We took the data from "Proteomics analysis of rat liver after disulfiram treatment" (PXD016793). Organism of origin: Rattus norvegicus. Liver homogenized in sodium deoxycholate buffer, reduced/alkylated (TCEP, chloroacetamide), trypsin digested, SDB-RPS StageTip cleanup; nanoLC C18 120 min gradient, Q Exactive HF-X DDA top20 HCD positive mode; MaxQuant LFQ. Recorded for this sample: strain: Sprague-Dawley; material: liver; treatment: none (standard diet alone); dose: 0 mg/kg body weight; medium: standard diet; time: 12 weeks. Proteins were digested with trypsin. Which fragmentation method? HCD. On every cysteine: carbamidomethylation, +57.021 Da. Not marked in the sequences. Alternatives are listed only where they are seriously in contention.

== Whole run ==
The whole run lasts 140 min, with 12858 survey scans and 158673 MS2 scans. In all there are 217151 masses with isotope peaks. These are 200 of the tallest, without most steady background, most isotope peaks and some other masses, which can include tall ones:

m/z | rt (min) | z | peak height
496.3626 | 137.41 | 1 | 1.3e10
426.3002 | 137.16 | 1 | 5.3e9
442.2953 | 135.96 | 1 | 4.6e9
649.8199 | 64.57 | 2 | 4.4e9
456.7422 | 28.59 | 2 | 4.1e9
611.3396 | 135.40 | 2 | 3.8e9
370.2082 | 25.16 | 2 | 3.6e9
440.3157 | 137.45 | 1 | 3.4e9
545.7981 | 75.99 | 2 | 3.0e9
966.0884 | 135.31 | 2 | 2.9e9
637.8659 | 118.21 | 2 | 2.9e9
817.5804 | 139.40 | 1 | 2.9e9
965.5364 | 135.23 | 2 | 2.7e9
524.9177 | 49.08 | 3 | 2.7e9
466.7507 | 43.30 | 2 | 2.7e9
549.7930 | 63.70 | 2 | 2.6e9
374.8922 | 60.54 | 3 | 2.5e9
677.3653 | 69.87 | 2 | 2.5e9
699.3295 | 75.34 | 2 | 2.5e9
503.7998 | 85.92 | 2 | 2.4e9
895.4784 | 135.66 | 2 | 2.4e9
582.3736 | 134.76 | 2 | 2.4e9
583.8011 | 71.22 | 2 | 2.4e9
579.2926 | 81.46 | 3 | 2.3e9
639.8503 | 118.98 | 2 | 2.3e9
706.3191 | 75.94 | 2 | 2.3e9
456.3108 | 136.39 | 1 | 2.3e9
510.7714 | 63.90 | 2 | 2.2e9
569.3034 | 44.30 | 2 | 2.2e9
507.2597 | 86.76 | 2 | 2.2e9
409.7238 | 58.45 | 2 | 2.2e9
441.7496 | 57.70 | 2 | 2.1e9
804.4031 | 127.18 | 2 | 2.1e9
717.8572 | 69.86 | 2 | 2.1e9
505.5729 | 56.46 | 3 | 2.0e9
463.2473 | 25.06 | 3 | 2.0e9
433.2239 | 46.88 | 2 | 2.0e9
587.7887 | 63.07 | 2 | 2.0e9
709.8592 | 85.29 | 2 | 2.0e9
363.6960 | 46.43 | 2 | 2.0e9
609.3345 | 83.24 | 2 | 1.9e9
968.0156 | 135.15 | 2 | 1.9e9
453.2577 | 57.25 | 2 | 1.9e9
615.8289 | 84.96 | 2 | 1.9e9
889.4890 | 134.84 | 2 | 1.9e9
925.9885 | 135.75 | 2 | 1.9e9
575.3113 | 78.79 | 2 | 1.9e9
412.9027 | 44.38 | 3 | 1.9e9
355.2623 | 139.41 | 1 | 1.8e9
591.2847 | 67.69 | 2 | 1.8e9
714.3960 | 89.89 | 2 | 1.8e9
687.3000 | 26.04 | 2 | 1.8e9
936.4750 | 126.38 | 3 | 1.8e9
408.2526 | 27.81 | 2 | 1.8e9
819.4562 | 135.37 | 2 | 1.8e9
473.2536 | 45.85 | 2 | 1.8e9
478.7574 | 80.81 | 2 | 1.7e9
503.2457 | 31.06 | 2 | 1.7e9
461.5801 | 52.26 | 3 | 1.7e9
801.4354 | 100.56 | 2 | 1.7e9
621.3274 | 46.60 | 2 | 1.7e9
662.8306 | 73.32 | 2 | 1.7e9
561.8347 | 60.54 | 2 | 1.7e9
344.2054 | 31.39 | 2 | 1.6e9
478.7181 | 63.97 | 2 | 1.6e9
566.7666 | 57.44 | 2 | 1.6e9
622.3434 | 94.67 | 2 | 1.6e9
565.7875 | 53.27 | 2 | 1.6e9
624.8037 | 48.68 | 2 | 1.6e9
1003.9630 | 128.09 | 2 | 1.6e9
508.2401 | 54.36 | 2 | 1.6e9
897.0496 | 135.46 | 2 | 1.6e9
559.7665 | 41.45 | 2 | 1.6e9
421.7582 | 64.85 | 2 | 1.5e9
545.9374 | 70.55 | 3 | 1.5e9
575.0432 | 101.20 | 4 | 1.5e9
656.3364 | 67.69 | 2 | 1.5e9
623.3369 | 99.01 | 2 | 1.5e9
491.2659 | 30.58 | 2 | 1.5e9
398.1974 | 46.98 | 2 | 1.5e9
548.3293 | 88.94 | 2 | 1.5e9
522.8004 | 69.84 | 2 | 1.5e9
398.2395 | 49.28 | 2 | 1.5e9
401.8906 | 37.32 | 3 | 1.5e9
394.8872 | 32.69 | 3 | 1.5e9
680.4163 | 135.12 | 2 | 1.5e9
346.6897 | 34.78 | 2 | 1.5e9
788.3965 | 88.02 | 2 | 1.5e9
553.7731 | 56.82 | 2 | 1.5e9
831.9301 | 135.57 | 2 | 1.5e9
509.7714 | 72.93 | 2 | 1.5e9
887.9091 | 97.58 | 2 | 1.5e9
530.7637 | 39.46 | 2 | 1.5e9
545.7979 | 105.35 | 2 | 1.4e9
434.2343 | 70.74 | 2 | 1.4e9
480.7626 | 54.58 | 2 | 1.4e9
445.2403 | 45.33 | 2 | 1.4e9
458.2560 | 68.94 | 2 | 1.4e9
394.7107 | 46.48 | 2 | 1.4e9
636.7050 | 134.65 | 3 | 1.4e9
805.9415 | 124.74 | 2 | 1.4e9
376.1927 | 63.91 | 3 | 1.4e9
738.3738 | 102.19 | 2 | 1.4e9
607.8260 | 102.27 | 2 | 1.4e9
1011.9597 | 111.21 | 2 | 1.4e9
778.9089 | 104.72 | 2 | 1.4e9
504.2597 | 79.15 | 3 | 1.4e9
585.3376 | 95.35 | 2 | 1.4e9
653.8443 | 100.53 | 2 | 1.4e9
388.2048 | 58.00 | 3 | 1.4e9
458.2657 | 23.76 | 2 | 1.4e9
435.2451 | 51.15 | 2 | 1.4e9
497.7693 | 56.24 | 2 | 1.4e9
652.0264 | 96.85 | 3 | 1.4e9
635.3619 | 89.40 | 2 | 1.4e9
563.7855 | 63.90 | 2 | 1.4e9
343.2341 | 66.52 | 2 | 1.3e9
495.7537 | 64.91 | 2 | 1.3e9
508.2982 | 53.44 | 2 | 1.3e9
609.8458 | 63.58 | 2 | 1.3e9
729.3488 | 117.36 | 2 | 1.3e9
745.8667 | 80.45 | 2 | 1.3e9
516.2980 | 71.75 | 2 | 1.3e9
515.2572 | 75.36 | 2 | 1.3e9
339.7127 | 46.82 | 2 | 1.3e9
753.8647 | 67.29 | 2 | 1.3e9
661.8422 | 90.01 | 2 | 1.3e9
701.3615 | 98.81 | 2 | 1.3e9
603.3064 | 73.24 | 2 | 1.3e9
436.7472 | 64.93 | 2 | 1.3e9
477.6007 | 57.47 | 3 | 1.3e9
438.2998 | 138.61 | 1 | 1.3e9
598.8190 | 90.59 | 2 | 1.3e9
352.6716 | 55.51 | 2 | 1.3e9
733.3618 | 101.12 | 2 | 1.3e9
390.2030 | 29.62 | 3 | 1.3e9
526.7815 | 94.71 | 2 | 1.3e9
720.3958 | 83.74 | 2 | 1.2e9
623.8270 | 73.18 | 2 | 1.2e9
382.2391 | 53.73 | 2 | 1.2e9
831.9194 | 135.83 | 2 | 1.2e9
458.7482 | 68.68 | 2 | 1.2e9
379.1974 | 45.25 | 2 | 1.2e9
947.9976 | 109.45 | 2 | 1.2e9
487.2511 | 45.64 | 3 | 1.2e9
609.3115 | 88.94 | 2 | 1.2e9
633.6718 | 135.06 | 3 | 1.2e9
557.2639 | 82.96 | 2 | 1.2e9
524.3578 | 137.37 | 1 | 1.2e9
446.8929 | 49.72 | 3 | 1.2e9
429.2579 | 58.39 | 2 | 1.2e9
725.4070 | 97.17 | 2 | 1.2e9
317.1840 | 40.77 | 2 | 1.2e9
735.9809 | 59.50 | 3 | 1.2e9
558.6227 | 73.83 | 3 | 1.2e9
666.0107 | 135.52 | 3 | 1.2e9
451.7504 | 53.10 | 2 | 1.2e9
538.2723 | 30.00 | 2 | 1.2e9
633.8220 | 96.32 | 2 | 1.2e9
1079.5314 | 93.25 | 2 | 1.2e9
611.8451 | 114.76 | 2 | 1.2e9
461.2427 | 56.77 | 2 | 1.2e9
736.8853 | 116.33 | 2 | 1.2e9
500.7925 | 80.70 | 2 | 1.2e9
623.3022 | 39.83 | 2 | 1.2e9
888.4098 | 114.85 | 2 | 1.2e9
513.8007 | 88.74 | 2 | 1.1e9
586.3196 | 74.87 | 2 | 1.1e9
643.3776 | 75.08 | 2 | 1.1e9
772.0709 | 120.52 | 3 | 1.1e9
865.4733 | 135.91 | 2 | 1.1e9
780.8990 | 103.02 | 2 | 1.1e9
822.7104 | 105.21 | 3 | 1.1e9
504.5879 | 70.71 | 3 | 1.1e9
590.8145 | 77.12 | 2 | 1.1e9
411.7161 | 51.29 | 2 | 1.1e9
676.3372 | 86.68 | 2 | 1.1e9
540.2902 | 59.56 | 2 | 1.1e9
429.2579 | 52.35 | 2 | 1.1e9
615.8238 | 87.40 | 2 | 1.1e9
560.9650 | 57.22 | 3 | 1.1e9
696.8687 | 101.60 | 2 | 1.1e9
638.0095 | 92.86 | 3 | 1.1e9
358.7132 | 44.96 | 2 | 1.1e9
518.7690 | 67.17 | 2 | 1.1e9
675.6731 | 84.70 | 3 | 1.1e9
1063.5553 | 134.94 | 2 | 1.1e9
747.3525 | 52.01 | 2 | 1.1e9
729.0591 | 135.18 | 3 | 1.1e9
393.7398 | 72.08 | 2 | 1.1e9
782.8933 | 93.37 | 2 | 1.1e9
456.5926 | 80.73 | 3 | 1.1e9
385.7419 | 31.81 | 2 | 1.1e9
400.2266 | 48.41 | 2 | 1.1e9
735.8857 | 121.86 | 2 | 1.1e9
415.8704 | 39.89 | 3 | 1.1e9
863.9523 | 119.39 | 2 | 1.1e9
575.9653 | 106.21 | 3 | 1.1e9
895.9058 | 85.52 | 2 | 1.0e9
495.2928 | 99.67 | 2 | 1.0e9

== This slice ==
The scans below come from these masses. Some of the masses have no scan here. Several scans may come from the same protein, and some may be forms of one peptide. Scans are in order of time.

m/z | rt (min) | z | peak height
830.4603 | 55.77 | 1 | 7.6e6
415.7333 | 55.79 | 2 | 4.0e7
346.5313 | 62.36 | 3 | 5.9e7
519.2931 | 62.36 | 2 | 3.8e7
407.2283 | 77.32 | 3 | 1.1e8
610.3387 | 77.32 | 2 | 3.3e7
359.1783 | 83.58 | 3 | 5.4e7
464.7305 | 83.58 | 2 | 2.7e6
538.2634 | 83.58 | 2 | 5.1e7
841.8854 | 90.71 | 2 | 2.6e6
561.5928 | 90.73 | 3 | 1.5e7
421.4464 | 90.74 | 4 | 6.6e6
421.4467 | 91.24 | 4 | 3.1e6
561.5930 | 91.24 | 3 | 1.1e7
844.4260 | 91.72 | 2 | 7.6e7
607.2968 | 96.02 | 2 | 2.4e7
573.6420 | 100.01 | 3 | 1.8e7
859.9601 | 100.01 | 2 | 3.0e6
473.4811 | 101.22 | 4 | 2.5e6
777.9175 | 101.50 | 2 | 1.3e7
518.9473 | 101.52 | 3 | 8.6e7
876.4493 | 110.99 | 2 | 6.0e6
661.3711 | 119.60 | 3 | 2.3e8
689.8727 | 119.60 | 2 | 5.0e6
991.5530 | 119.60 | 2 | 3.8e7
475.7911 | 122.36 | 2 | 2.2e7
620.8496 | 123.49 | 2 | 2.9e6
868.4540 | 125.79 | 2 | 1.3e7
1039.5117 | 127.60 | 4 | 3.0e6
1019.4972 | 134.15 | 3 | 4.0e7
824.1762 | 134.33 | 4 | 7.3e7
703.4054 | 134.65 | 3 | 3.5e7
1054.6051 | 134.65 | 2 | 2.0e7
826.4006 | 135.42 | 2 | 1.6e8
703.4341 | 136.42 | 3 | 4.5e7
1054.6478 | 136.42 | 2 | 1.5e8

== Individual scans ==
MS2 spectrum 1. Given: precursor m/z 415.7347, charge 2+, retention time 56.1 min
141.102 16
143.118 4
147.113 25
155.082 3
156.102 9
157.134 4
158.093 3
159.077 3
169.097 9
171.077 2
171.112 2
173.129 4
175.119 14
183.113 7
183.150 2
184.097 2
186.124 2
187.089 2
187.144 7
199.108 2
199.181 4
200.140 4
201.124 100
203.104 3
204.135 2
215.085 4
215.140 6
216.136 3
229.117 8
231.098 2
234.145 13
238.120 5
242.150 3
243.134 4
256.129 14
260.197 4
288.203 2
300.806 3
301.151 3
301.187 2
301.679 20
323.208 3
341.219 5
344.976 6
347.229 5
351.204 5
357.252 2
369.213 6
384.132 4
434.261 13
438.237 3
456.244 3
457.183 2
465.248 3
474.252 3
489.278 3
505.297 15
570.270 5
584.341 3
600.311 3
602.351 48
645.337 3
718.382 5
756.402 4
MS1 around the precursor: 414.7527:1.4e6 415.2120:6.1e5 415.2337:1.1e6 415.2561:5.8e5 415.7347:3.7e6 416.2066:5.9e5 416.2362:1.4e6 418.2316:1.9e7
Marked peaks: y1 +K 147.11 | y2 +S 234.15 | y3 +L 347.23 | y4 +S 434.26 | y5 +A 505.30 | y6 +P 602.35 | y6^2+ 301.68 | b2 +DI 229.12 | y2-H2O 216.14 | y6-H2O 584.34 | a2 201.12 | internal PA-CO 141.10 | internal AS 159.08 | internal PA 169.10 | internal PAS-H2O 238.12 | internal PAS 256.13 | internal IPAS 369.21 | internal PASLS 456.24
Sequence: DIPASLSK
Reliability: near certain, 99%

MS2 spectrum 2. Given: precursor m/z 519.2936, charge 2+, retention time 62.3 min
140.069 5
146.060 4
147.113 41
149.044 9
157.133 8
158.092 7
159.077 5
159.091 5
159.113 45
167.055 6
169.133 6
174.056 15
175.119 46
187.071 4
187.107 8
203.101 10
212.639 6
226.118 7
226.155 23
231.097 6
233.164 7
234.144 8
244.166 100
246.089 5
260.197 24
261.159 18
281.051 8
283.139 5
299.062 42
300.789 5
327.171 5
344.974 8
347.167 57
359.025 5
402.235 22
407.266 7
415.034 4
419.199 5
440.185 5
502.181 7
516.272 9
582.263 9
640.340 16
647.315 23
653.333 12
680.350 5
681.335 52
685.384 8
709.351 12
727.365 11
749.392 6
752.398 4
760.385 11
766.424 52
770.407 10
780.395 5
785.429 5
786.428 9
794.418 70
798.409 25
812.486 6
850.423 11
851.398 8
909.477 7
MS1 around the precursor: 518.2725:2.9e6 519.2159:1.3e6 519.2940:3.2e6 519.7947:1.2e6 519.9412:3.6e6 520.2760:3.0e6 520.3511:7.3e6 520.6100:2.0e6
Marked peaks: y1 +K 147.11 | y2 +P 244.17 | b3 +FRD 419.20 | b4 +Y 582.26 | b5 +V 681.34 | b6 +I 794.42 | y2-H2O 226.16 | a6 766.42
Sequence: FRDYVIPK
Reliability: near certain, 98%
Probably co-isolated: RPISADSAIMNPASK/3 at m/z 519.94, with y2 234.14 | y4 402.24 | b6 640.34 | y6 647.32 | b8 798.41

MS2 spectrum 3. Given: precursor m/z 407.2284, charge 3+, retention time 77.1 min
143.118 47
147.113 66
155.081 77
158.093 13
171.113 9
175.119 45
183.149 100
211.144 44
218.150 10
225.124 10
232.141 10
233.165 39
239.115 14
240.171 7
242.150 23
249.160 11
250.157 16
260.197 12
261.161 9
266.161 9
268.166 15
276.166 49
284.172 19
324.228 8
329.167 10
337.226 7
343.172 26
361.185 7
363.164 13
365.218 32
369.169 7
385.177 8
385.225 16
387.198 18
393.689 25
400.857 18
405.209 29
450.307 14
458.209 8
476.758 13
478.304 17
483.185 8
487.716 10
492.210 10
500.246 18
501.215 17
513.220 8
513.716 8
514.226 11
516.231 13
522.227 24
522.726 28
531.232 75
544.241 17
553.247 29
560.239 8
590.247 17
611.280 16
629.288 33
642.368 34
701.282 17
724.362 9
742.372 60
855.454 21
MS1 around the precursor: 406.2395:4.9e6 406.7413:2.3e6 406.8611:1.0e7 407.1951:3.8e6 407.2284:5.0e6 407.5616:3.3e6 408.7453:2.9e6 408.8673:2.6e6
Marked peaks: y1 +K 147.11 | y2 +H 284.17 | y4 +DT 500.25 | y5 +E 629.29 | y6 +I 742.37 | y7 +I 855.45 | y8^2+ +P 476.76 | b2 +GP 155.08 | b3 +L 268.17 | b4 +P 365.22 | b5 +I 478.30 | y2-H2O 266.16 | y5-H2O 611.28 | y6-H2O 724.36 | b3-H2O 250.16 | a3 240.17 | a4 337.23 | a5 450.31 | internal LPI 324.23 | internal EDTH 483.19
Sequence: GPLPIIEDTHK
Reliability: near certain, 99%

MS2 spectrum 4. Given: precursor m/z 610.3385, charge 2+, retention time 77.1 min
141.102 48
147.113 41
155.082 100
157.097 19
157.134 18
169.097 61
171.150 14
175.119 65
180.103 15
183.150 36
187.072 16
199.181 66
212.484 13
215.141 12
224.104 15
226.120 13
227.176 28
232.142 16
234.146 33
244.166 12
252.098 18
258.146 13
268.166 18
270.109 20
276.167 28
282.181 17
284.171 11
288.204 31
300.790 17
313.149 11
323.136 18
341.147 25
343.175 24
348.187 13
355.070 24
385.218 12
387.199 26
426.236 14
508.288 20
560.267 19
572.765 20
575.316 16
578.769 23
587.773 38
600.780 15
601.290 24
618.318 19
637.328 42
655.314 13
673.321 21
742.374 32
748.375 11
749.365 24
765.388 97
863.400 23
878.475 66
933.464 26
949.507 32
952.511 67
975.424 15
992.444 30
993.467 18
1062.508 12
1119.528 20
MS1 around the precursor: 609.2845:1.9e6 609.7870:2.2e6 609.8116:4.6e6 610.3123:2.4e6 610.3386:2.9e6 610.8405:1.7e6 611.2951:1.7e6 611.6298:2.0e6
Same neutral mass as scan 3, in a different charge state and at about the same time. Shared peaks include that scan's b2, b3, y1, y2 and y6.
Marked peaks: y1 +K 147.11 | y2 +H 284.17 | y3 +T 385.22 | y6 +IED 742.37 | y8 +PI 952.51 | b2 +GP 155.08 | b3 +L 268.17
Sequence: GPLPIIEDTHK
Reliability: near certain, 98%

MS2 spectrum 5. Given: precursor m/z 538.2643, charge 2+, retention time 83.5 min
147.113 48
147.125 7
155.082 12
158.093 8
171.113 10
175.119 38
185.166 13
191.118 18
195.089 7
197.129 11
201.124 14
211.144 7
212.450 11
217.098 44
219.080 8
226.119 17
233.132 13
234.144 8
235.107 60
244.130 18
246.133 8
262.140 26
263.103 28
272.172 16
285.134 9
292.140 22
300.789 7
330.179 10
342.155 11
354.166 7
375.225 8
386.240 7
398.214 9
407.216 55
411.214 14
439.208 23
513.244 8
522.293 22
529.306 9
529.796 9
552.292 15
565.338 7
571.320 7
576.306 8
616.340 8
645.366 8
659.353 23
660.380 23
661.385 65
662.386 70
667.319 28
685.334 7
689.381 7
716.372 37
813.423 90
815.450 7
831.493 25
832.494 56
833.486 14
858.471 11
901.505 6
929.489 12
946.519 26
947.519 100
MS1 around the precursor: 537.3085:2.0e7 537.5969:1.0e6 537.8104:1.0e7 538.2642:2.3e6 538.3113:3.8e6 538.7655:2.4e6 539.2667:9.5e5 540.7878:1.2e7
Marked peaks: y1 +K 147.11 | y2 +D 262.14 | y3 +L 375.23 | y4 +F 522.29 | y5 +H 659.35 | y5^2+ 330.18 | y6 +G 716.37 | y7 +P 813.42 | y7^2+ 407.22 | b2 +FD 263.10 | y2-H2O 244.13 | y7-H2O^2+ 398.21 | a2 235.11 | internal PGH 292.14 | internal GHF 342.16 | internal PGHF 439.21 | internal HFLD 513.24 | internal PGHFL 552.29 | internal PGHFLD 667.32
Sequence: FDPGHFLDK
Reliability: near certain, 99%

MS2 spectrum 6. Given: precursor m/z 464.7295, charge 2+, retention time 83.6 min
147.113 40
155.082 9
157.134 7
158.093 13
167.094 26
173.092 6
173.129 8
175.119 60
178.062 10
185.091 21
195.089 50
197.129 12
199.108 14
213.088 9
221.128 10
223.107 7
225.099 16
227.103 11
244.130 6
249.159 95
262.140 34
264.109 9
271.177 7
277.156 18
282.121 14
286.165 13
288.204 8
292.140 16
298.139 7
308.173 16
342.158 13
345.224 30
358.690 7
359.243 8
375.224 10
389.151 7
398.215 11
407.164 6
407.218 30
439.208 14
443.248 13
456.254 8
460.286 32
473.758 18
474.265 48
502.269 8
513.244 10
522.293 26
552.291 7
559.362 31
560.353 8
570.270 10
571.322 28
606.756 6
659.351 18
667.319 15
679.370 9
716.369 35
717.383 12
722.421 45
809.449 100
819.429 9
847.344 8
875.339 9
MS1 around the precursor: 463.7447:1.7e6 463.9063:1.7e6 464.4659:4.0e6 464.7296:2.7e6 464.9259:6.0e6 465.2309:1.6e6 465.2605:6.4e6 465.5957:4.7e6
Against scan 5, the neutral mass is about 147.07 Da lighter. The two peak together, so the shorter may have broken off the longer in the ion source. Shared peaks include that scan's y1, y2, y3, y4, y5, y6 and y7^2+.
Marked peaks: y1 +K 147.11 | y2 +D 262.14 | y3 +L 375.22 | y4 +F 522.29 | y5 +H 659.35 | y6 +G 716.37 | y6^2+ 358.69 | y7^2+ +P 407.22 | b2 +DP 213.09 | b4 +GH 407.16 | b6 +FL 667.32 | y2-H2O 244.13 | y7-H2O^2+ 398.22 | a2 185.09 | internal PGH 292.14 | internal GHF 342.16 | internal PGHF 439.21 | internal HFLD 513.24 | internal PGHFL 552.29
Sequence: DPGHFLDK
Reliability: near certain, 99%

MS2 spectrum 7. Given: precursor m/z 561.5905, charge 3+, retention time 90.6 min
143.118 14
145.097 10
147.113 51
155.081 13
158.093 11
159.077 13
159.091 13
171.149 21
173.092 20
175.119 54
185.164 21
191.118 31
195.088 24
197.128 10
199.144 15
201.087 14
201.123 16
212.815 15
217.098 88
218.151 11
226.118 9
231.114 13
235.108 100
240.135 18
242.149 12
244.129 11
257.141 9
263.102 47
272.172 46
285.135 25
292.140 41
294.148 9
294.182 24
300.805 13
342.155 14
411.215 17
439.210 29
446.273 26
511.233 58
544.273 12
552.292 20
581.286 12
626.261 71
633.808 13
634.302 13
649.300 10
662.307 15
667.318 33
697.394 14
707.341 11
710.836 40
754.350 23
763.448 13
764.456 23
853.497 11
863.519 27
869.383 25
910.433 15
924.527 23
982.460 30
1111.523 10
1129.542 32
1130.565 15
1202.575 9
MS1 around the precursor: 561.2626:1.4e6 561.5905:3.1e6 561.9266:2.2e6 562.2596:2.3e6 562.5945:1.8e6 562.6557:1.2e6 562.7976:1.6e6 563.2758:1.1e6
Relative to scan 5, this peptide measures about 607.24 Da heavier. Recurring here: scan 5's b2 and y1. Shifted by that mass, divided by the ion's charge: that scan's y2 to 869.38 (y7 here), y3 to 982.46 (y8 here), y4 to 1129.54 (y9 here), y5^2+ to 633.81 (y10^2+ here), y7^2+ to 710.84 (y12^2+ here).
Marked peaks: y1 +K 147.11 | y2 +F 294.18 | y4 +GC 511.23 | y5 +N(deam) 626.26 | y6 +K 754.35 | y7 +D 869.38 | y8 +L 982.46 | y9 +F 1129.54 | y10^2+ +H 633.81 | y11^2+ +G 662.31 | y12^2+ +P 710.84 | b2 +FD 263.10 | y9-H2O 1111.52 | b6-H2O^2+ 342.16 | a2 235.11 | internal PGH 292.14 | internal PGHF 439.21 | internal PGHFL 552.29 | internal PGHFLD 667.32
Sequence: FDPGHFLDKN(deam)GCFK
Reliability: near certain, 99%

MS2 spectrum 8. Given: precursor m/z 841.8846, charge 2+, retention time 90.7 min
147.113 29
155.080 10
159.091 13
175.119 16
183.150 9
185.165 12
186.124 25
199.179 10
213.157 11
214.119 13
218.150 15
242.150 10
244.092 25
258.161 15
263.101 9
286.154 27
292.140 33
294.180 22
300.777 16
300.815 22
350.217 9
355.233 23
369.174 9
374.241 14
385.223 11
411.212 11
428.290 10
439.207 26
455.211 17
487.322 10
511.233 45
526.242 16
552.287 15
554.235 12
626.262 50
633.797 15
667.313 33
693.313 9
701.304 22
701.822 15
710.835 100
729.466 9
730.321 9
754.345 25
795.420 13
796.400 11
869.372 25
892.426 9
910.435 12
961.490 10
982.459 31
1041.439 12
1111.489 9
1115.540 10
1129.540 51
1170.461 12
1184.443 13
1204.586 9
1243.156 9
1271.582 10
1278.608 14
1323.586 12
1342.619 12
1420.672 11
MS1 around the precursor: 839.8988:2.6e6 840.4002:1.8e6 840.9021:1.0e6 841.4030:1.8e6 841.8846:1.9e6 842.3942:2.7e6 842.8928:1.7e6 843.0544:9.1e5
The same neutral mass as scan 7, in a different charge state and at about the same time. Shared peaks include that scan's y4, y5, y6, y7, y8, y9, y10^2+ and y12^2+.
Marked peaks: y1 +K 147.11 | y2 +F 294.18 | y4 +GC 511.23 | y5 +N(deam) 626.26 | y6 +K 754.35 | y7 +D 869.37 | y8 +L 982.46 | y9 +F 1129.54 | y10^2+ +H 633.80 | y12 +PG 1420.67 | y12^2+ 710.84 | b2 +FD 263.10 | b5 +PGH 554.24 | b6 +F 701.30 | y12-H2O^2+ 701.82 | a5 526.24 | internal PG 155.08 | internal PGH 292.14 | internal PGHF 439.21
Sequence: FDPGHFLDKN(deam)GCFK
Reliability: near certain, 98%

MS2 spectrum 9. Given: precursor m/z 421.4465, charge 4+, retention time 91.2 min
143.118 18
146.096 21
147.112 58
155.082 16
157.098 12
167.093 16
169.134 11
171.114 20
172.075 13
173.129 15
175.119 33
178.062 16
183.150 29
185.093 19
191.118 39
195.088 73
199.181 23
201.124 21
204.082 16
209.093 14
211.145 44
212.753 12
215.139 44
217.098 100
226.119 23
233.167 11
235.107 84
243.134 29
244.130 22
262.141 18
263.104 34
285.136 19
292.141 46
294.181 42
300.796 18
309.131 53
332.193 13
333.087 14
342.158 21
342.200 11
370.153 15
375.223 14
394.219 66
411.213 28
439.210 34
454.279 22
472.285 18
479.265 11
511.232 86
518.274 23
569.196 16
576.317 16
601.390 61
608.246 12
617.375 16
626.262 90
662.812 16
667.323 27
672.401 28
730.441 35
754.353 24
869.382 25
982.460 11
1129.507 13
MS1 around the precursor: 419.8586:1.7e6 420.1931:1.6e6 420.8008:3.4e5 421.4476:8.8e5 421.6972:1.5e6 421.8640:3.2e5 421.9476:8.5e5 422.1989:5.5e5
The same neutral mass as scan 8, at another charge and at about the same time. Shared peaks include that scan's b2, y1, y2, y4, y5, y6, y7 and y8.
Marked peaks: y1 +K 147.11 | y2 +F 294.18 | y4 +GC 511.23 | y5 +N(deam) 626.26 | y6 +K 754.35 | y7 +D 869.38 | y8 +L 982.46 | b2 +FD 263.10 | a2 235.11 | internal PGH 292.14 | internal N(deam)GC 333.09 | internal GHF 342.16 | internal PGHF 439.21 | internal PGHFLD 667.32
Sequence: FDPGHFLDKN(deam)GCFK
Reliability: near certain, 99%

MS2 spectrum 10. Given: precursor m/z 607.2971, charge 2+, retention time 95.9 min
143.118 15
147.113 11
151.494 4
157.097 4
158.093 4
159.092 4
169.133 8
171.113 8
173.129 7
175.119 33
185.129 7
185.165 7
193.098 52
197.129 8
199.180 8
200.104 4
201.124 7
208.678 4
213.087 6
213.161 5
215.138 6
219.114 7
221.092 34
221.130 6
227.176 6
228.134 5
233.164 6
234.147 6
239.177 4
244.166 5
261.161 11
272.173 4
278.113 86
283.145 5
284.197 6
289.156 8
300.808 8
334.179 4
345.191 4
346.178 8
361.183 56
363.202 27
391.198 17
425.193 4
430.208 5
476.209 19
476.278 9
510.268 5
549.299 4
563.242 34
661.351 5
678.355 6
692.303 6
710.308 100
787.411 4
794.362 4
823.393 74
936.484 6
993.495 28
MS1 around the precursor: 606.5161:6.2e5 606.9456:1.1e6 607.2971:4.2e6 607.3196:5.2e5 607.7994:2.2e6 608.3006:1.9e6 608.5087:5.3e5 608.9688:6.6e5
Marked peaks: y1 +R 175.12 | y3 +GE 361.18 | y4 +N(deam) 476.21 | y5 +S 563.24 | y6 +F 710.31 | y7 +I 823.39 | y8 +L 936.48 | y9 +G 993.50 | b2 +GY 221.09 | b3 +G 278.11 | b4 +L 391.20 | y1-NH3 158.09 | y6-H2O 692.30 | a2 193.10 | a4 363.20 | internal GL-CO 143.12 | internal GL 171.11 | internal LI-CO 199.18 | internal LI 227.18 | internal IF-CO 233.16 | internal IF 261.16 | internal GLI 284.20 | internal YGL 334.18
Sequence: GYGLIFSN(deam)GER
Reliability: near certain, 99%

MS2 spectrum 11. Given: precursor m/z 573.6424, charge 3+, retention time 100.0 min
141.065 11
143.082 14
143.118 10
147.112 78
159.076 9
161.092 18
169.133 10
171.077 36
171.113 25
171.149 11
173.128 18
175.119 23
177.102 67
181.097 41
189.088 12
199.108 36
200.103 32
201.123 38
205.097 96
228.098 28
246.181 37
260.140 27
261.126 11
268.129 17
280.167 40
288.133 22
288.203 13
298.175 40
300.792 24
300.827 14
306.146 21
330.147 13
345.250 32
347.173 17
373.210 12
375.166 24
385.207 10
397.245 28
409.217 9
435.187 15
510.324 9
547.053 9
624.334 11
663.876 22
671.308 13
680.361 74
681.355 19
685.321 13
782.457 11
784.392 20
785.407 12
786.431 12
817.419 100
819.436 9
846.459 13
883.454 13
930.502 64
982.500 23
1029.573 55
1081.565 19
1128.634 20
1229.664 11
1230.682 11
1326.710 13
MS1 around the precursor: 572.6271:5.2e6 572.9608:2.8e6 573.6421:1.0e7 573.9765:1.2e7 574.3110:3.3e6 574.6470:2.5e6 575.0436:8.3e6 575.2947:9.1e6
Marked peaks: y1 +K 147.11 | y2 +V 246.18 | y3 +V 345.25 | y3^2+ 173.13 | y6 +GYD 680.36 | y7 +H 817.42 | y7^2+ 409.22 | y8 +L 930.50 | y9 +V 1029.57 | y10 +V 1128.63 | y12^2+ +PT 663.88 | y15^2+ +GTS 786.43 | b2 +FG 205.10 | b3 +T 306.15 | b3-H2O 288.13 | b4-H2O 375.17 | a2 177.10 | internal GT-H2O 141.07 | internal GT 159.08 | internal TS-CO 161.09 | internal TS-H2O 171.08 | internal PT-CO 171.11 | internal PT-H2O 181.10 | internal TS 189.09 | internal PT 199.11 | internal TV 201.12 | internal PTV-H2O 280.17 | internal PTV 298.18 | internal SPTV 385.21 | internal PTVV 397.25 | internal GYDV 435.19
Sequence: FGTSPTVVLHGYDVVK
Reliability: near certain, 99%

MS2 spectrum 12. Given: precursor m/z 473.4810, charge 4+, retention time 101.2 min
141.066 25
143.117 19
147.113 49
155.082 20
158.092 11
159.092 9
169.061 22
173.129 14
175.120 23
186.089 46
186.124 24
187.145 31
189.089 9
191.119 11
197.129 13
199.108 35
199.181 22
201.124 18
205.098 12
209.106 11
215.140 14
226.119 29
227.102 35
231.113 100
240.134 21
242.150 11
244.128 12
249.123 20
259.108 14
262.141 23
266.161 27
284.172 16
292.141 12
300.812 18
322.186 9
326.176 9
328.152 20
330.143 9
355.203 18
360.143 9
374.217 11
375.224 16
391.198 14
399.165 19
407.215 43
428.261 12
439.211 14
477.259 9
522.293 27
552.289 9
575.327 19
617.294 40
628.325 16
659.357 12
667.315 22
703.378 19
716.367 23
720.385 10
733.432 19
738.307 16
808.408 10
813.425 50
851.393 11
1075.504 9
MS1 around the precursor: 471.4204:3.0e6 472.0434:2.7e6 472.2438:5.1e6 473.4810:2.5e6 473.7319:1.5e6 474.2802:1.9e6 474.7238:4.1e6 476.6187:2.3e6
Compared with scan 5, the neutral mass is about 815.38 Da heavier. Shared peaks include scan 5's y1, y2, y3, y4, y5, y6, y7 and y7^2+.
Marked peaks: y1 +K 147.11 | y2 +D 262.14 | y3 +L 375.22 | y4 +F 522.29 | y5 +H 659.36 | y6 +G 716.37 | y7 +P 813.43 | y7^2+ 407.22 | y9 +FD 1075.50 | y2-H2O 244.13 | b2-H2O 259.11 | b3-H2O 330.14 | a2 249.12 | internal PGH 292.14 | internal KFD 391.20 | internal PGHF 439.21 | internal PGHFL 552.29 | internal PEKFD 617.29 | internal PGHFLD 667.32
Sequence: EFANPEKFDPGHFLDK
Reliability: near certain, 99%

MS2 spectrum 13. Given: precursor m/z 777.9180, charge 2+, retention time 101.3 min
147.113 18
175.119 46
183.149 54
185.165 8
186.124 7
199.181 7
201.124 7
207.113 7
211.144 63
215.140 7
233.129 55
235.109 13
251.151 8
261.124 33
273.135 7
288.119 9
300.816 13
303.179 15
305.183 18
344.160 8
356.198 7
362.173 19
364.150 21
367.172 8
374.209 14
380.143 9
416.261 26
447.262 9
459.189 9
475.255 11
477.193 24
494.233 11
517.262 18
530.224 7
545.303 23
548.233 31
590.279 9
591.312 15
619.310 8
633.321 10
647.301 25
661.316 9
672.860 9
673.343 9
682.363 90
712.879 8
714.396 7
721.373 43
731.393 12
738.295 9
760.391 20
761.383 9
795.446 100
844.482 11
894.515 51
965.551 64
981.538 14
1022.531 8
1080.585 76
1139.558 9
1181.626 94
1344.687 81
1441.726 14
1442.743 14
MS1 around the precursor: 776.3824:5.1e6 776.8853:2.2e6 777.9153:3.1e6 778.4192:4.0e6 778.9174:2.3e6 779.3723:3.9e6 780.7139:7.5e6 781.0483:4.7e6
Marked peaks: y1 +R 175.12 | y2 +Q 303.18 | y3 +I 416.26 | y4 +E 545.30 | y5 +H 682.36 | y6 +L 795.45 | y7 +V 894.52 | y8 +A 965.55 | y9 +D 1080.59 | y10 +T 1181.63 | y10^2+ 591.31 | y11 +Y 1344.69 | y11^2+ 672.86 | y12 +P 1441.73 | y12^2+ 721.37 | b2 +LP 211.14 | b3 +Y 374.21 | b4 +T 475.26 | b5 +D 590.28 | b6 +A 661.32 | b7 +V 760.39 | b10 +LHE 1139.56 | b3-H2O 356.20 | a2 183.15 | a4 447.26 | a6 633.32 | internal PY-CO 233.13 | internal LH 251.15 | internal PY 261.12 | internal TDA 288.12 | internal PYT-H2O 344.16 | internal PYT 362.17 | internal YTD 380.14 | internal PYTDA 548.23 | internal PYTDAV 647.30
Sequence: LPYTDAVLHEIQR
Reliability: near certain, 99%

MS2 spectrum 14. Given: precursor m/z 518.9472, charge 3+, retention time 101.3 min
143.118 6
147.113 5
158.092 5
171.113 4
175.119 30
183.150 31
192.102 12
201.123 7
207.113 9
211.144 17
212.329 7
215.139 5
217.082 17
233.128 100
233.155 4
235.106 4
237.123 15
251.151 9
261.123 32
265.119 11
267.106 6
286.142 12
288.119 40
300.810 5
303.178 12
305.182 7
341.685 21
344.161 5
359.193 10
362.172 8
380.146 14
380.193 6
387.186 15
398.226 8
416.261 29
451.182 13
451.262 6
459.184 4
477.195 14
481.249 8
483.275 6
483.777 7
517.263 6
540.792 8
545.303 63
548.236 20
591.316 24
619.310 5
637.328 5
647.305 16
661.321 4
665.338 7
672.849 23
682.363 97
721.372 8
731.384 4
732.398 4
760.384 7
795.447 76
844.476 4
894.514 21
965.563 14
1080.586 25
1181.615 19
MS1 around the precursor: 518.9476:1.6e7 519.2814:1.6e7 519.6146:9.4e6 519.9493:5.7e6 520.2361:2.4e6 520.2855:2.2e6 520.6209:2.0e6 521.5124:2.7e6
The same neutral mass as scan 13, at another charge and at about the same time. Shared peaks include that scan's y4, y5, y6, y7, y9, y10^2+, y11^2+ and y12^2+.
Marked peaks: y1 +R 175.12 | y2 +Q 303.18 | y3 +I 416.26 | y4 +E 545.30 | y5 +H 682.36 | y5^2+ 341.69 | y6 +L 795.45 | y6^2+ 398.23 | y7 +V 894.51 | y8^2+ +A 483.28 | y9 +D 1080.59 | y9^2+ 540.79 | y10^2+ +T 591.32 | y11^2+ +Y 672.85 | y12^2+ +P 721.37 | y12^3+ 481.25 | b2 +LP 211.14 | b6 661.32 | b7 +V 760.38 | y1-NH3 158.09 | y5-NH3 665.34 | a2 183.15 | internal AV-CO 143.12 | internal AV 171.11 | internal TD 217.08 | internal PY-CO 233.13 | internal YT-CO 237.12 | internal LH 251.15 | internal PY 261.12 | internal YT 265.12 | internal HE 267.11 | internal TDA 288.12 | internal PYT-H2O 344.16 | internal PYT 362.17 | internal YTD 380.15 | internal LHE 380.19 | internal TDAV 387.19 | internal YTDA 451.18 | internal PYTD 477.20 | internal PYTDA 548.24 | internal PYTDAV 647.31 | y8^2+ isotope 483.78
Sequence: LPYTDAVLHEIQR
Reliability: near certain, 99%

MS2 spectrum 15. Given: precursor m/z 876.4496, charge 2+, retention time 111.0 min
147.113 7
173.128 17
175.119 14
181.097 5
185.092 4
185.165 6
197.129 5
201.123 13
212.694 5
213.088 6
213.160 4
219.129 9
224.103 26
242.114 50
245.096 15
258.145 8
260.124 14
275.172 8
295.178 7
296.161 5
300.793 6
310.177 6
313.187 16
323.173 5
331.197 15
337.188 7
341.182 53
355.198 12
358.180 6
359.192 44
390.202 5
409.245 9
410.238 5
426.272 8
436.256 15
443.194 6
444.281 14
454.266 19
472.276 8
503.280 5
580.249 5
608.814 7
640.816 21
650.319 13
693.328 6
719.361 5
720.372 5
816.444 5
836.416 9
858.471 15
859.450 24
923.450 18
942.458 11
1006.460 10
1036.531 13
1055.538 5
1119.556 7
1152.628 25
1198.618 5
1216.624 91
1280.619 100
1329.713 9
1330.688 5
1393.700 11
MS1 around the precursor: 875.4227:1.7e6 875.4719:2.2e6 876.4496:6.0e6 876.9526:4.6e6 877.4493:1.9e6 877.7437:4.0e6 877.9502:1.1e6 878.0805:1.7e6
Marked peaks: y1 +K 147.11 | y2 +Q 275.17 | y3 +D 390.20 | y4 +L 503.28 | y5 +M(ox) 650.32 | y7 +SV 836.42 | y8 +S 923.45 | y9 +L 1036.53 | y11 +PM(ox) 1280.62 | y11^2+ 640.82 | y12 +L 1393.70 | b3 +GTT 260.12 | b4 +V 359.19 | b5 +L 472.28 | y2-NH3 258.15 | y8-CH4SO 859.45 | y11-CH4SO 1216.62 | y11-CH4SO^2+ 608.81 | y12-CH4SO 1329.71 | b3-H2O 242.11 | b4-H2O 341.18 | b5-H2O 454.27 | a4 331.20 | a5 444.28 | internal TV-CO 173.13 | internal VL-CO 185.17 | internal TV 201.12 | internal VL 213.16 | internal PM(ox) 245.10 | internal LPM(ox) 358.18
Sequence: GTTVLPM(ox)LSSVM(ox)LDQK
Reliability: near certain, 99%

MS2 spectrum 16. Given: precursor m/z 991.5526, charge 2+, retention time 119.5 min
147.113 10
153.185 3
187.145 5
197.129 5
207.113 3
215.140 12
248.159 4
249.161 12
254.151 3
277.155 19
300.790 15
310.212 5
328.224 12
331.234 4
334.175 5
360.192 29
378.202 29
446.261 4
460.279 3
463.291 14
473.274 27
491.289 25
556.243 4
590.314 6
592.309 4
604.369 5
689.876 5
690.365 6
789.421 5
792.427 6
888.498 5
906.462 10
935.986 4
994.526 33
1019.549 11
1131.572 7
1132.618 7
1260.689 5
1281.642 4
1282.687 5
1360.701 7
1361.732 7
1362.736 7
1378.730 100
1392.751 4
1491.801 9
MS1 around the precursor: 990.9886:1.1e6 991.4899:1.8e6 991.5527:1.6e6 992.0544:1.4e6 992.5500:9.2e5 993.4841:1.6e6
Marked peaks: y1 +K 147.11 | y2 +T 248.16 | y5 +VQD 590.31 | y9 994.53 | y13 1378.73 | y13^2+ 689.88 | y14 +L 1491.80 | b2 +YI 277.16 | b3 +T 378.20 | b4 +L 491.29 | b5 +L 604.37 | y13-H2O 1360.70 | y13-NH3 1361.73 | b3-H2O 360.19 | b4-H2O 473.27 | a2 249.16 | a4 463.29 | internal IT-CO 187.15 | internal IT-H2O 197.13 | internal IT 215.14 | internal ITL-H2O 310.21 | internal ITL 328.22 | y13-NH3 isotope 1362.74
Sequence: YITLLPSSLPHAVVQDTK
Reliability: very likely, 90%
Probably co-isolated: AGGTGEM(ox)TQLLNSLCTAIK/2 at m/z 990.99, with y3 331.23 | y5 592.31 | y7 792.43 | y9 1019.55 | y11 1260.69

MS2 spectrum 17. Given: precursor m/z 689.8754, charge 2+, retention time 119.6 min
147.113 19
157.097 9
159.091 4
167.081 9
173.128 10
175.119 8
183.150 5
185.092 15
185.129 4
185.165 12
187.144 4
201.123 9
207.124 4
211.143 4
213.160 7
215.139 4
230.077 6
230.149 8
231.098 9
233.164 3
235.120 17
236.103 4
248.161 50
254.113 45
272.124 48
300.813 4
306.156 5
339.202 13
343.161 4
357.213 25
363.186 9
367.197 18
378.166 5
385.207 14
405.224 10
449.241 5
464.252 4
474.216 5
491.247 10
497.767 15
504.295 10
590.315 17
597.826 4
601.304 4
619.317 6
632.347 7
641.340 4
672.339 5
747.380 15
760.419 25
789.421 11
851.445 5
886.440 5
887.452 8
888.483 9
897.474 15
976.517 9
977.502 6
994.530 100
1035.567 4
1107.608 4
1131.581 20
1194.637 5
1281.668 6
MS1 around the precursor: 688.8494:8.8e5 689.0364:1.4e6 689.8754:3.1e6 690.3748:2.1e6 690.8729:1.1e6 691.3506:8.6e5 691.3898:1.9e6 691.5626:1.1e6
Relative to scan 16, this peptide measures about 603.35 Da lighter. The two peak together, so the shorter may have broken off the longer in the ion source. Shared peaks include that scan's y1, y2, y5 and y9.
Marked peaks: y1 +K 147.11 | y2 +T 248.16 | y3 +D 363.19 | y4 +Q 491.25 | y5 +V 590.32 | y7 +AV 760.42 | y8 +H 897.47 | y8^2+ 449.24 | y9 +P 994.53 | y9^2+ 497.77 | y10 +L 1107.61 | y11 +S 1194.64 | y11^2+ 597.83 | y12 +S 1281.67 | y12^2+ 641.34 | b2 +PS 185.09 | b3 +S 272.12 | b4 +L 385.21 | b6 +PH 619.32 | b8 +AV 789.42 | b9 +V 888.48 | b11 +QD 1131.58 | y2-H2O 230.15 | y4-NH3 474.22 | y9-H2O 976.52 | y9-NH3 977.50 | b2-H2O 167.08 | b3-H2O 254.11 | b4-H2O 367.20 | b5-H2O 464.25 | b6-H2O 601.30 | b7-H2O 672.34 | a2 157.10 | a4 357.21 | internal SL-CO 173.13 | internal LP-CO 183.15 | internal SL 201.12 | internal PH-CO 207.12 | internal LP 211.14 | internal PH 235.12 | internal PHA 306.16 | internal VQD 343.16 | internal PHAV 405.22 | internal PHAVVQ 632.35
Sequence: PSSLPHAVVQDTK
Reliability: very likely, 90%

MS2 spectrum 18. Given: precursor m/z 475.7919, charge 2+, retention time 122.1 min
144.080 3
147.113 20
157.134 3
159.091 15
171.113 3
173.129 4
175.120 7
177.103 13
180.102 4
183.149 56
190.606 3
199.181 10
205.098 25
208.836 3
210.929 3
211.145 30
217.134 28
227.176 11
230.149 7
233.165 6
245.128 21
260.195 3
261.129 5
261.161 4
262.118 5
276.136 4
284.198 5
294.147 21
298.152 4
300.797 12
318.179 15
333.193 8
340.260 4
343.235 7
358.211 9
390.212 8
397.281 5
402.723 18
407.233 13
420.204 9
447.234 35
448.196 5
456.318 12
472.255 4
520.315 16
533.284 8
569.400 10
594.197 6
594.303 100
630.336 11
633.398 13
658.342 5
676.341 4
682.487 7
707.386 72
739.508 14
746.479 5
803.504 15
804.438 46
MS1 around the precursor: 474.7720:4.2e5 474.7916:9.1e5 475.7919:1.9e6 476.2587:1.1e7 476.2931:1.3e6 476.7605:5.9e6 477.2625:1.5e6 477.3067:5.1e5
Marked peaks: y1 +K 147.11 | y2 +M(ox) 294.15 | y3 +L 407.23 | y4 +L 520.32 | y5 +L 633.40 | y6 +L 746.48 | y7 +G 803.50 | b2 +FG 205.10 | b3 +L 318.18 | y2-CH4SO 230.15 | y2-H2O 276.14 | y3-CH4SO 343.24 | y3-NH3 390.21 | y4-CH4SO 456.32 | y5-CH4SO 569.40 | y6-CH4SO 682.49 | y7-CH4SO 739.51 | a2 177.10
Sequence: FGLLLLM(ox)K
Reliability: near certain, 99%
Probably co-isolated: FPLFGGWK/2 at m/z 476.26, with b2 245.13 | y2 333.19 | b3 358.21 | y4 447.23 | y5 594.30 | y6 707.39 | y7 804.44

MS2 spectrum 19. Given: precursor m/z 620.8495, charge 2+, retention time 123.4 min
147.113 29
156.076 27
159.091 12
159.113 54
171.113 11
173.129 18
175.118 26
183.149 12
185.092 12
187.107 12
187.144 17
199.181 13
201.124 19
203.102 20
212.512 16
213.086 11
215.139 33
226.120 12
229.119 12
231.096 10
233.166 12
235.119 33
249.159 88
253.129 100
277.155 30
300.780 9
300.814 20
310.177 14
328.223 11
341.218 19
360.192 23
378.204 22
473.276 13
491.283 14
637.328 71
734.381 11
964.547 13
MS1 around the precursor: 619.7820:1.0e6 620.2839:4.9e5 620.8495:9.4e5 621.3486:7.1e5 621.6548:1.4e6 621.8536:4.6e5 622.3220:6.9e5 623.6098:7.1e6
Relative to scan 16, the neutral mass is about 741.41 Da lighter. Recurring here: that scan's b2, b3 and b4. Shifted by that mass: that scan's y13 to 637.33 (y6 here).
Marked peaks: y1 +H 156.08 | y2 +P 253.13 | y6 637.33 | y9 +TLL 964.55 | b2 +YI 277.16 | b3 +T 378.20 | b4 +L 491.28 | y2-H2O 235.12 | b3-H2O 360.19 | b4-H2O 473.28 | a2 249.16 | internal SL-CO 173.13 | internal PS 185.09 | internal IT-CO 187.14 | internal SL 201.12 | internal IT 215.14 | internal ITL 328.22
Sequence: YITLLPSSLPH
Reliability: near certain, 99%

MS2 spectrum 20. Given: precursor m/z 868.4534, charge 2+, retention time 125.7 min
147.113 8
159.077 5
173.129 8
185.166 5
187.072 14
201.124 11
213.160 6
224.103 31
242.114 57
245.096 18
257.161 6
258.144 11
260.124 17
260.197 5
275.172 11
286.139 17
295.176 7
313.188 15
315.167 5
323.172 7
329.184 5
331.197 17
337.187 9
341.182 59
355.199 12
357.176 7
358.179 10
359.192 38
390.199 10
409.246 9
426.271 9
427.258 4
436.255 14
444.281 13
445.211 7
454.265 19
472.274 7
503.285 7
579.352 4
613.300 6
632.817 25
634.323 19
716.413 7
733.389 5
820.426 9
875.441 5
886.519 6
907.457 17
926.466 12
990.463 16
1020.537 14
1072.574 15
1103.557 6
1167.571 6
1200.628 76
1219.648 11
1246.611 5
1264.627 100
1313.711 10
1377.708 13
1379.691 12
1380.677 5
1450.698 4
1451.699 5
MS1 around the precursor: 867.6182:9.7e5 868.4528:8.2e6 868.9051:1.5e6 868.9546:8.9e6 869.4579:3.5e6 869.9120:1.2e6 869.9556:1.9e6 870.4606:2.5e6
Compared with scan 15, the neutral mass is about 15.99 Da lighter. The peaks in common include scan 15's b3, b4, b5, y1, y2, y3 and y4. Shifted by that mass: scan 15's y5 to 634.32, y7 to 820.43, y8 to 907.46, y9 to 1020.54, y11 to 1264.63.
Marked peaks: y1 +K 147.11 | y2 +Q 275.17 | y3 +D 390.20 | y4 +L 503.29 | y5 +M 634.32 | y6 +V 733.39 | y7 +S 820.43 | y8 +S 907.46 | y9 +L 1020.54 | y10 +M(ox) 1167.57 | y11 +P 1264.63 | y11^2+ 632.82 | y12 +L 1377.71 | b2 +GT 159.08 | b3 +T 260.12 | b4 +V 359.19 | b5 +L 472.27 | y2-H2O 257.16 | y2-NH3 258.14 | y11-CH4SO 1200.63 | y11-H2O 1246.61 | y12-CH4SO 1313.71 | b3-H2O 242.11 | b4-H2O 341.18 | b5-H2O 454.27 | a4 331.20 | a5 444.28 | internal TV-CO 173.13 | internal VL-CO 185.17 | internal TV 201.12 | internal VL 213.16 | internal PM(ox) 245.10 | internal LDQ 357.18 | internal LPM(ox) 358.18 | internal PM(ox)LS 445.21
Sequence: GTTVLPM(ox)LSSVMLDQK
Reliability: near certain, 99%

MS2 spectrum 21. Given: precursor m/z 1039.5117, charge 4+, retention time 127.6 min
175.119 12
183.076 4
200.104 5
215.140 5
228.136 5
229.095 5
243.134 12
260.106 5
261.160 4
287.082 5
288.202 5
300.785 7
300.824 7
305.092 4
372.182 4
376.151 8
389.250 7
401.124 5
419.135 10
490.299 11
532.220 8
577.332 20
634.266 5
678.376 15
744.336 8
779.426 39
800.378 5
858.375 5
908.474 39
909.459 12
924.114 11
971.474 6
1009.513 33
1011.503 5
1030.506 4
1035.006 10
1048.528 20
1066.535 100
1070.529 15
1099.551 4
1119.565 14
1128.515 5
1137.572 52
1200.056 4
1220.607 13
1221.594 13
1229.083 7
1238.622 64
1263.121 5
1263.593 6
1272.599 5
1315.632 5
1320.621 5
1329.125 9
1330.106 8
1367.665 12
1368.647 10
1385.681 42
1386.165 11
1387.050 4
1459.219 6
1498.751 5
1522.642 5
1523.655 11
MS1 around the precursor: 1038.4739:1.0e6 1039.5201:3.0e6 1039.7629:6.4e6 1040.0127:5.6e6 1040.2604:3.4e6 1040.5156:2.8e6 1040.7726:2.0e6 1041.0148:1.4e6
Marked peaks: y1 +R 175.12 | y2 +L 288.20 | y3 +T 389.25 | y4 +T 490.30 | y5 +S 577.33 | y6 +T 678.38 | y7 +T 779.43 | y8 +E 908.47 | y9 +T 1009.51 | y10 +G 1066.54 | y11 +A 1137.57 | y12 +T 1238.62 | y13 +F 1385.68 | y14 +L 1498.75 | b2 +IE 243.13 | b3 +E 372.18 | b6 +EKD 744.34 | b7 +N 858.38 | b8 +L 971.47 | b9 +K 1099.55 | b11 +SE 1315.63 | b13^2+ +FH 800.38 | b17^2+ 1035.01 | b18^2+ +A 1070.53 | b23^2+ 1329.13 | b24^3+ +L 924.11 | b25^2+ +F 1459.22 | b27^3+ +TA 1030.51 | y10-H2O 1048.53 | y11-H2O 1119.57 | y12-H2O 1220.61 | y12-NH3 1221.59 | y13-H2O 1367.67 | y13-NH3 1368.65 | b22-H2O^2+ 1263.12 | b22-NH3^2+ 1263.59 | b23-NH3^2+ 1320.62 | a2 215.14 | internal VC 260.11 | internal LF 261.16 | internal CGS-H2O 287.08 | internal CGS 305.09 | internal CGSN 419.14
Sequence: IEEEKDNLKSEFHLENLAVCGSNLFTAGTETTSTTLR
Reliability: near certain, 99%

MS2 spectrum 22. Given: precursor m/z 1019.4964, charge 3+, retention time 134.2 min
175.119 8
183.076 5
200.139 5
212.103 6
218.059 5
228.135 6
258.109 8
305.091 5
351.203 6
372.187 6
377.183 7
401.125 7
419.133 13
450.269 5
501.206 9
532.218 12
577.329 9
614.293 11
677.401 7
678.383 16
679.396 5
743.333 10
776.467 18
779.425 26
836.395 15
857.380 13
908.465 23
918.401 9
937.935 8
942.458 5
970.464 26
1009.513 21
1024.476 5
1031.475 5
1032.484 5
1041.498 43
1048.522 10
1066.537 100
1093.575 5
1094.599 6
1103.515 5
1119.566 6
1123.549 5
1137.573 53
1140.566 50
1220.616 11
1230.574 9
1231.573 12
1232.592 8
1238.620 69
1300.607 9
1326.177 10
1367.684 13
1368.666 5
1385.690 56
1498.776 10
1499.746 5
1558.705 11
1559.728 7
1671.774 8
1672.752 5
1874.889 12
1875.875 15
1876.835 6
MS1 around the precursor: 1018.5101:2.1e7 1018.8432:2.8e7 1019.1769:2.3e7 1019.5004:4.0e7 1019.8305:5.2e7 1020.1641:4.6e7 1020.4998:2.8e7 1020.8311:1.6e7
Compared with scan 21, the neutral mass is about 1098.55 Da lighter. The peaks in common include scan 21's y7, y8, y9, y10, y11, y12, y13 and y14.
Marked peaks: y1 +R 175.12 | y5 577.33 | y6 +T 678.38 | y7 +T 779.43 | y8 +E 908.47 | y9 +T 1009.51 | y10 +G 1066.54 | y11 +A 1137.57 | y12 +T 1238.62 | y13 +F 1385.69 | y14 +L 1498.78 | b4 501.21 | b5 +L 614.29 | b6 +E 743.33 | b7 +N 857.38 | b8 +L 970.46 | b9 +A 1041.50 | b10 +V 1140.57 | b11 +C 1300.61 | b14 +GSN 1558.71 | b15 +L 1671.77 | b15^2+ 836.40 | b19^2+ 1024.48 | y10-H2O 1048.52 | y11-H2O 1119.57 | y12-H2O 1220.62 | y13-H2O 1367.68 | y13-NH3 1368.67 | b10-NH3 1123.55 | b23-H2O^2+ 1231.57 | internal NL-CO 200.14 | internal CG 218.06 | internal NL 228.14 | internal CGS 305.09 | internal GSNL 372.19 | internal FTAG 377.18 | internal CGSN 419.13
Sequence: SEFHLENLAVCGSNLFTAGTETTSTTLR
Reliability: near certain, 99%

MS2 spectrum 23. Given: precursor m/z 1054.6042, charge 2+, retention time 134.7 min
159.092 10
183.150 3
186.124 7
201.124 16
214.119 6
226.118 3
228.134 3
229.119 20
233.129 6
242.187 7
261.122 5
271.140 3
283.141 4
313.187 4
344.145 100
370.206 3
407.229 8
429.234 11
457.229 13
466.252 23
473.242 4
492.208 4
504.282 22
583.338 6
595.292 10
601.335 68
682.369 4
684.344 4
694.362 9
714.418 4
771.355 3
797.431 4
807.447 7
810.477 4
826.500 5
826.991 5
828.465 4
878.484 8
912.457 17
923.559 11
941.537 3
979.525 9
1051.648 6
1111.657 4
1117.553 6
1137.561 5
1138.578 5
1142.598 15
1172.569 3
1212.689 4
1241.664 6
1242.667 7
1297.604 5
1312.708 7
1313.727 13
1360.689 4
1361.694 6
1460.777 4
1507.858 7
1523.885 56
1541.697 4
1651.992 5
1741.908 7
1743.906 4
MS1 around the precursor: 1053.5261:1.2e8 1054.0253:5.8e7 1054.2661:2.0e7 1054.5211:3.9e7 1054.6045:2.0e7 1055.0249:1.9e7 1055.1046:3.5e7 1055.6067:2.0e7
Marked peaks: y3 +PYK 407.23 | y4 +P 504.28 | y5 +P 601.34 | y6 +L 714.42 | y7 +N 828.47 | y8 +I 941.54 | y10 +GI 1111.66 | y11 +T 1212.69 | y12 +T 1313.73 | y14 +PI 1523.89 | y15 +K 1651.99 | y15^2+ 826.50 | b2 +DL 229.12 | b3 +D 344.15 | b4 +I 457.23 | b6 +KP 682.37 | b14 1507.86 | b8-H2O 878.48 | a2 201.12 | a4 429.23 | internal IN 228.13 | internal PY-CO 233.13 | internal IK 242.19 | internal PY 261.12
Sequence: DLDIKPITTGIINLPPPYK
Reliability: near certain, 99%

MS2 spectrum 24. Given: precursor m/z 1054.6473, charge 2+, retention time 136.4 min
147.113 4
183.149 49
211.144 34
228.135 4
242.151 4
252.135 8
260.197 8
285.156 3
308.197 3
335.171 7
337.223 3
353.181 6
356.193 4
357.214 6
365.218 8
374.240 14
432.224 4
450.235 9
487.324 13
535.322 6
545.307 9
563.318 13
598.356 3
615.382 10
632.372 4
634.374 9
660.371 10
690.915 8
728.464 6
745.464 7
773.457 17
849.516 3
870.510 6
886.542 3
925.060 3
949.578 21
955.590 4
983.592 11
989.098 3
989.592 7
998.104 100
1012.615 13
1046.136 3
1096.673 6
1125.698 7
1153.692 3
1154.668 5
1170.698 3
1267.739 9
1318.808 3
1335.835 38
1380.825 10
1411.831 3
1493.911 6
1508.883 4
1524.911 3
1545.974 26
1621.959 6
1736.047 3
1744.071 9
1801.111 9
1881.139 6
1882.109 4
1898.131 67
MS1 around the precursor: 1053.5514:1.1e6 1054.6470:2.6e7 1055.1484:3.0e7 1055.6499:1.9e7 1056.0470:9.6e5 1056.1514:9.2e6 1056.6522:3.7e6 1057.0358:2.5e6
Marked peaks: y1 +K 147.11 | y2 +L 260.20 | y3 +N 374.24 | y4 +L 487.32 | y5 +Q 615.38 | y6 +L 728.46 | y8 +NL 955.59 | y9 +G 1012.62 | y10 +I 1125.70 | y12 +PI 1335.84 | y14 +PL 1545.97 | y16 +PT 1744.07 | y18 +PG 1898.13 | y18^2+ 949.58 | y19^2+ +P 998.10 | b2 +LP 211.14 | b3 +P 308.20 | b4 +G 365.22 | b6 +PT 563.32 | b7 +P 660.37 | b8 +L 773.46 | b9 +P 870.51 | b10 +I 983.59 | b11 +I 1096.67 | b12 +G 1153.69 | b13 +N 1267.74 | b14 +L 1380.83 | b15 +L 1493.91 | b16 +Q 1621.96 | y3-NH3 357.21 | y5-NH3 598.36 | y12-NH3 1318.81 | y19-H2O^2+ 989.10 | y19-NH3^2+ 989.59 | b6-H2O 545.31 | a2 183.15 | a4 337.22 | a6 535.32 | a7 632.37 | a8 745.46 | precursor-NH3^2+ 1046.14 | internal NL 228.14 | internal LQ 242.15 | internal PPG 252.14 | internal IGN 285.16 | internal PGPT 353.18 | internal QLN 356.19 | internal PPGPT 450.24
Sequence: LPPGPTPLPIIGNLLQLNLK
Reliability: near certain, 99%

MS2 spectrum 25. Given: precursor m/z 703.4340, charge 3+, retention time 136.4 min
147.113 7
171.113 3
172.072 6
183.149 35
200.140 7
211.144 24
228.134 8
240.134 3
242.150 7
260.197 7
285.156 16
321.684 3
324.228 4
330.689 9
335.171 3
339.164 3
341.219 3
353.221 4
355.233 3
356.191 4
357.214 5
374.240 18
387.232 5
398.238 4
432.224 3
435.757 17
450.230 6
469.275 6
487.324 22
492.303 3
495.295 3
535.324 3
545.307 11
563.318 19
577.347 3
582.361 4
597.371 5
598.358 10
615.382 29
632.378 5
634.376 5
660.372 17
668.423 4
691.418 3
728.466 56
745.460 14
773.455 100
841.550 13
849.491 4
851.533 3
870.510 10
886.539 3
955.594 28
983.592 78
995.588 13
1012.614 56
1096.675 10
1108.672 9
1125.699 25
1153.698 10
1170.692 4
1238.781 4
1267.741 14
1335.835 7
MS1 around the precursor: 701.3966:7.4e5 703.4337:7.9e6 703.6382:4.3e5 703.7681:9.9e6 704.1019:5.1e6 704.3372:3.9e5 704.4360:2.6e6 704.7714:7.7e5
Same neutral mass as scan 24, in a different charge state and at about the same time. The peaks in common include that scan's y3, y4, y5, y6, y8, y9, y10 and y12.
Marked peaks: y1 +K 147.11 | y2 +L 260.20 | y3 +N 374.24 | y4 +L 487.32 | y5 +Q 615.38 | y6 +L 728.47 | y7 +L 841.55 | y8 +N 955.59 | y9 +G 1012.61 | y10 +I 1125.70 | y11 +I 1238.78 | y12 +P 1335.84 | y12^2+ 668.42 | b2 +LP 211.14 | b6 563.32 | b7 +P 660.37 | b8 +L 773.46 | b9 +P 870.51 | b10 +I 983.59 | b11 +I 1096.68 | b12 +G 1153.70 | b13 +N 1267.74 | y3-NH3 357.21 | y5-NH3 598.36 | y9-NH3 995.59 | y10-NH3 1108.67 | b6-H2O 545.31 | a2 183.15 | a6 535.32 | a7 632.38 | a8 745.46 | internal IG 171.11 | internal GN 172.07 | internal NL-CO 200.14 | internal NL 228.13 | internal LQ 242.15 | internal IGN 285.16 | internal LPI 324.23 | internal NLL 341.22 | internal LLQ 355.23 | internal QLN 356.19 | internal IIGN 398.24 | internal NLLQ 469.28 | internal PIIGN 495.30
Sequence: LPPGPTPLPIIGNLLQLNLK
Reliability: likely, 80%
Other candidates: PLPGPTPLPIIGNLLQLNLK (long shot, 20%)

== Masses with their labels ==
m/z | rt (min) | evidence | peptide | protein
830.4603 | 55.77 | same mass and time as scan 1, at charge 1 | DIPASLSK | Cyp2c23
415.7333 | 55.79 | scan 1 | DIPASLSK | Cyp2c23
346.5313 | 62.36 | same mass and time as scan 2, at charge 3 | FRDYVIPK | Cyp2c23
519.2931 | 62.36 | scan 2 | FRDYVIPK | Cyp2c23
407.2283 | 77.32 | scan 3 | GPLPIIEDTHK | Cyp2c23
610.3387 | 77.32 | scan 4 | GPLPIIEDTHK | Cyp2c23
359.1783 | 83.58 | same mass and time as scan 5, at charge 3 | FDPGHFLDK | Cyp2c23
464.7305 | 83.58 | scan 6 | DPGHFLDK | Cyp2c23
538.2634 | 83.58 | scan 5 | FDPGHFLDK | Cyp2c23
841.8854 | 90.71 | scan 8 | FDPGHFLDKN(deam)GCFK | Cyp2c23
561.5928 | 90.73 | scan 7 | FDPGHFLDKN(deam)GCFK | Cyp2c23
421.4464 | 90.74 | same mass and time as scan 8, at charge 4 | FDPGHFLDKN(deam)GCFK | Cyp2c23
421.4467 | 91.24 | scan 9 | FDPGHFLDKN(deam)GCFK | Cyp2c23
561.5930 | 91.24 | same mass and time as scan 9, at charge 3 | FDPGHFLDKN(deam)GCFK | Cyp2c23
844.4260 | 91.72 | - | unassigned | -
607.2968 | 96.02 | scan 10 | GYGLIFSN(deam)GER | Cyp2c23
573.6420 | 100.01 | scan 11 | FGTSPTVVLHGYDVVK | Cyp2c23
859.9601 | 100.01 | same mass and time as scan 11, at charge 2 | FGTSPTVVLHGYDVVK | Cyp2c23
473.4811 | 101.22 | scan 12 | EFANPEKFDPGHFLDK | Cyp2c23
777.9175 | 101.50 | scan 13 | LPYTDAVLHEIQR | Cyp2c23
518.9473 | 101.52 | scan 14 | LPYTDAVLHEIQR | Cyp2c23
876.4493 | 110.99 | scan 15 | GTTVLPM(ox)LSSVM(ox)LDQK | Cyp2c23
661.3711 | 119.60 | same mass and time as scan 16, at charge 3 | YITLLPSSLPHAVVQDTK | Cyp2c23
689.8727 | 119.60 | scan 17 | PSSLPHAVVQDTK | Cyp2c23
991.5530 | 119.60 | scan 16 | YITLLPSSLPHAVVQDTK | Cyp2c23
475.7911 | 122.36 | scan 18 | FGLLLLM(ox)K | Cyp2c23
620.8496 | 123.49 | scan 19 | YITLLPSSLPH | Cyp2c23
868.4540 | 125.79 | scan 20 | GTTVLPM(ox)LSSVMLDQK | Cyp2c23
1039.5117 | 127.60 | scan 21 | IEEEKDNLKSEFHLENLAVCGSNLFTAGTETTSTTLR | Cyp2c23
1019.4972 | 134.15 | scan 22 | SEFHLENLAVCGSNLFTAGTETTSTTLR | Cyp2c23
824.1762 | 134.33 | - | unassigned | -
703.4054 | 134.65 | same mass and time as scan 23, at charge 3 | DLDIKPITTGIINLPPPYK | Cyp2c23
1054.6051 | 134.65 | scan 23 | DLDIKPITTGIINLPPPYK | Cyp2c23
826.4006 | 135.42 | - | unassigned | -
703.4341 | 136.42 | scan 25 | LPPGPTPLPIIGNLLQLNLK (uncertain) | Cyp2c23, if the peptide is right
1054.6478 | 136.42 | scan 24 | LPPGPTPLPIIGNLLQLNLK | Cyp2c23

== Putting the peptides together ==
- Scans 1, 2, 3, 4, 5, 6, 7, 8, 9, 10, 11, 12, 13, 14, 15, 16, 17, 18, 19, 20, 21, 22, 23 and 24: 19 peptides of Cytochrome P450 2C23 (Cyp2c23, P24470). These scans cover residues 33-60, 73-88, 102-123, 275-319, 349-424 and 470-488 of its 494 residues. Scan 25 may belong here too.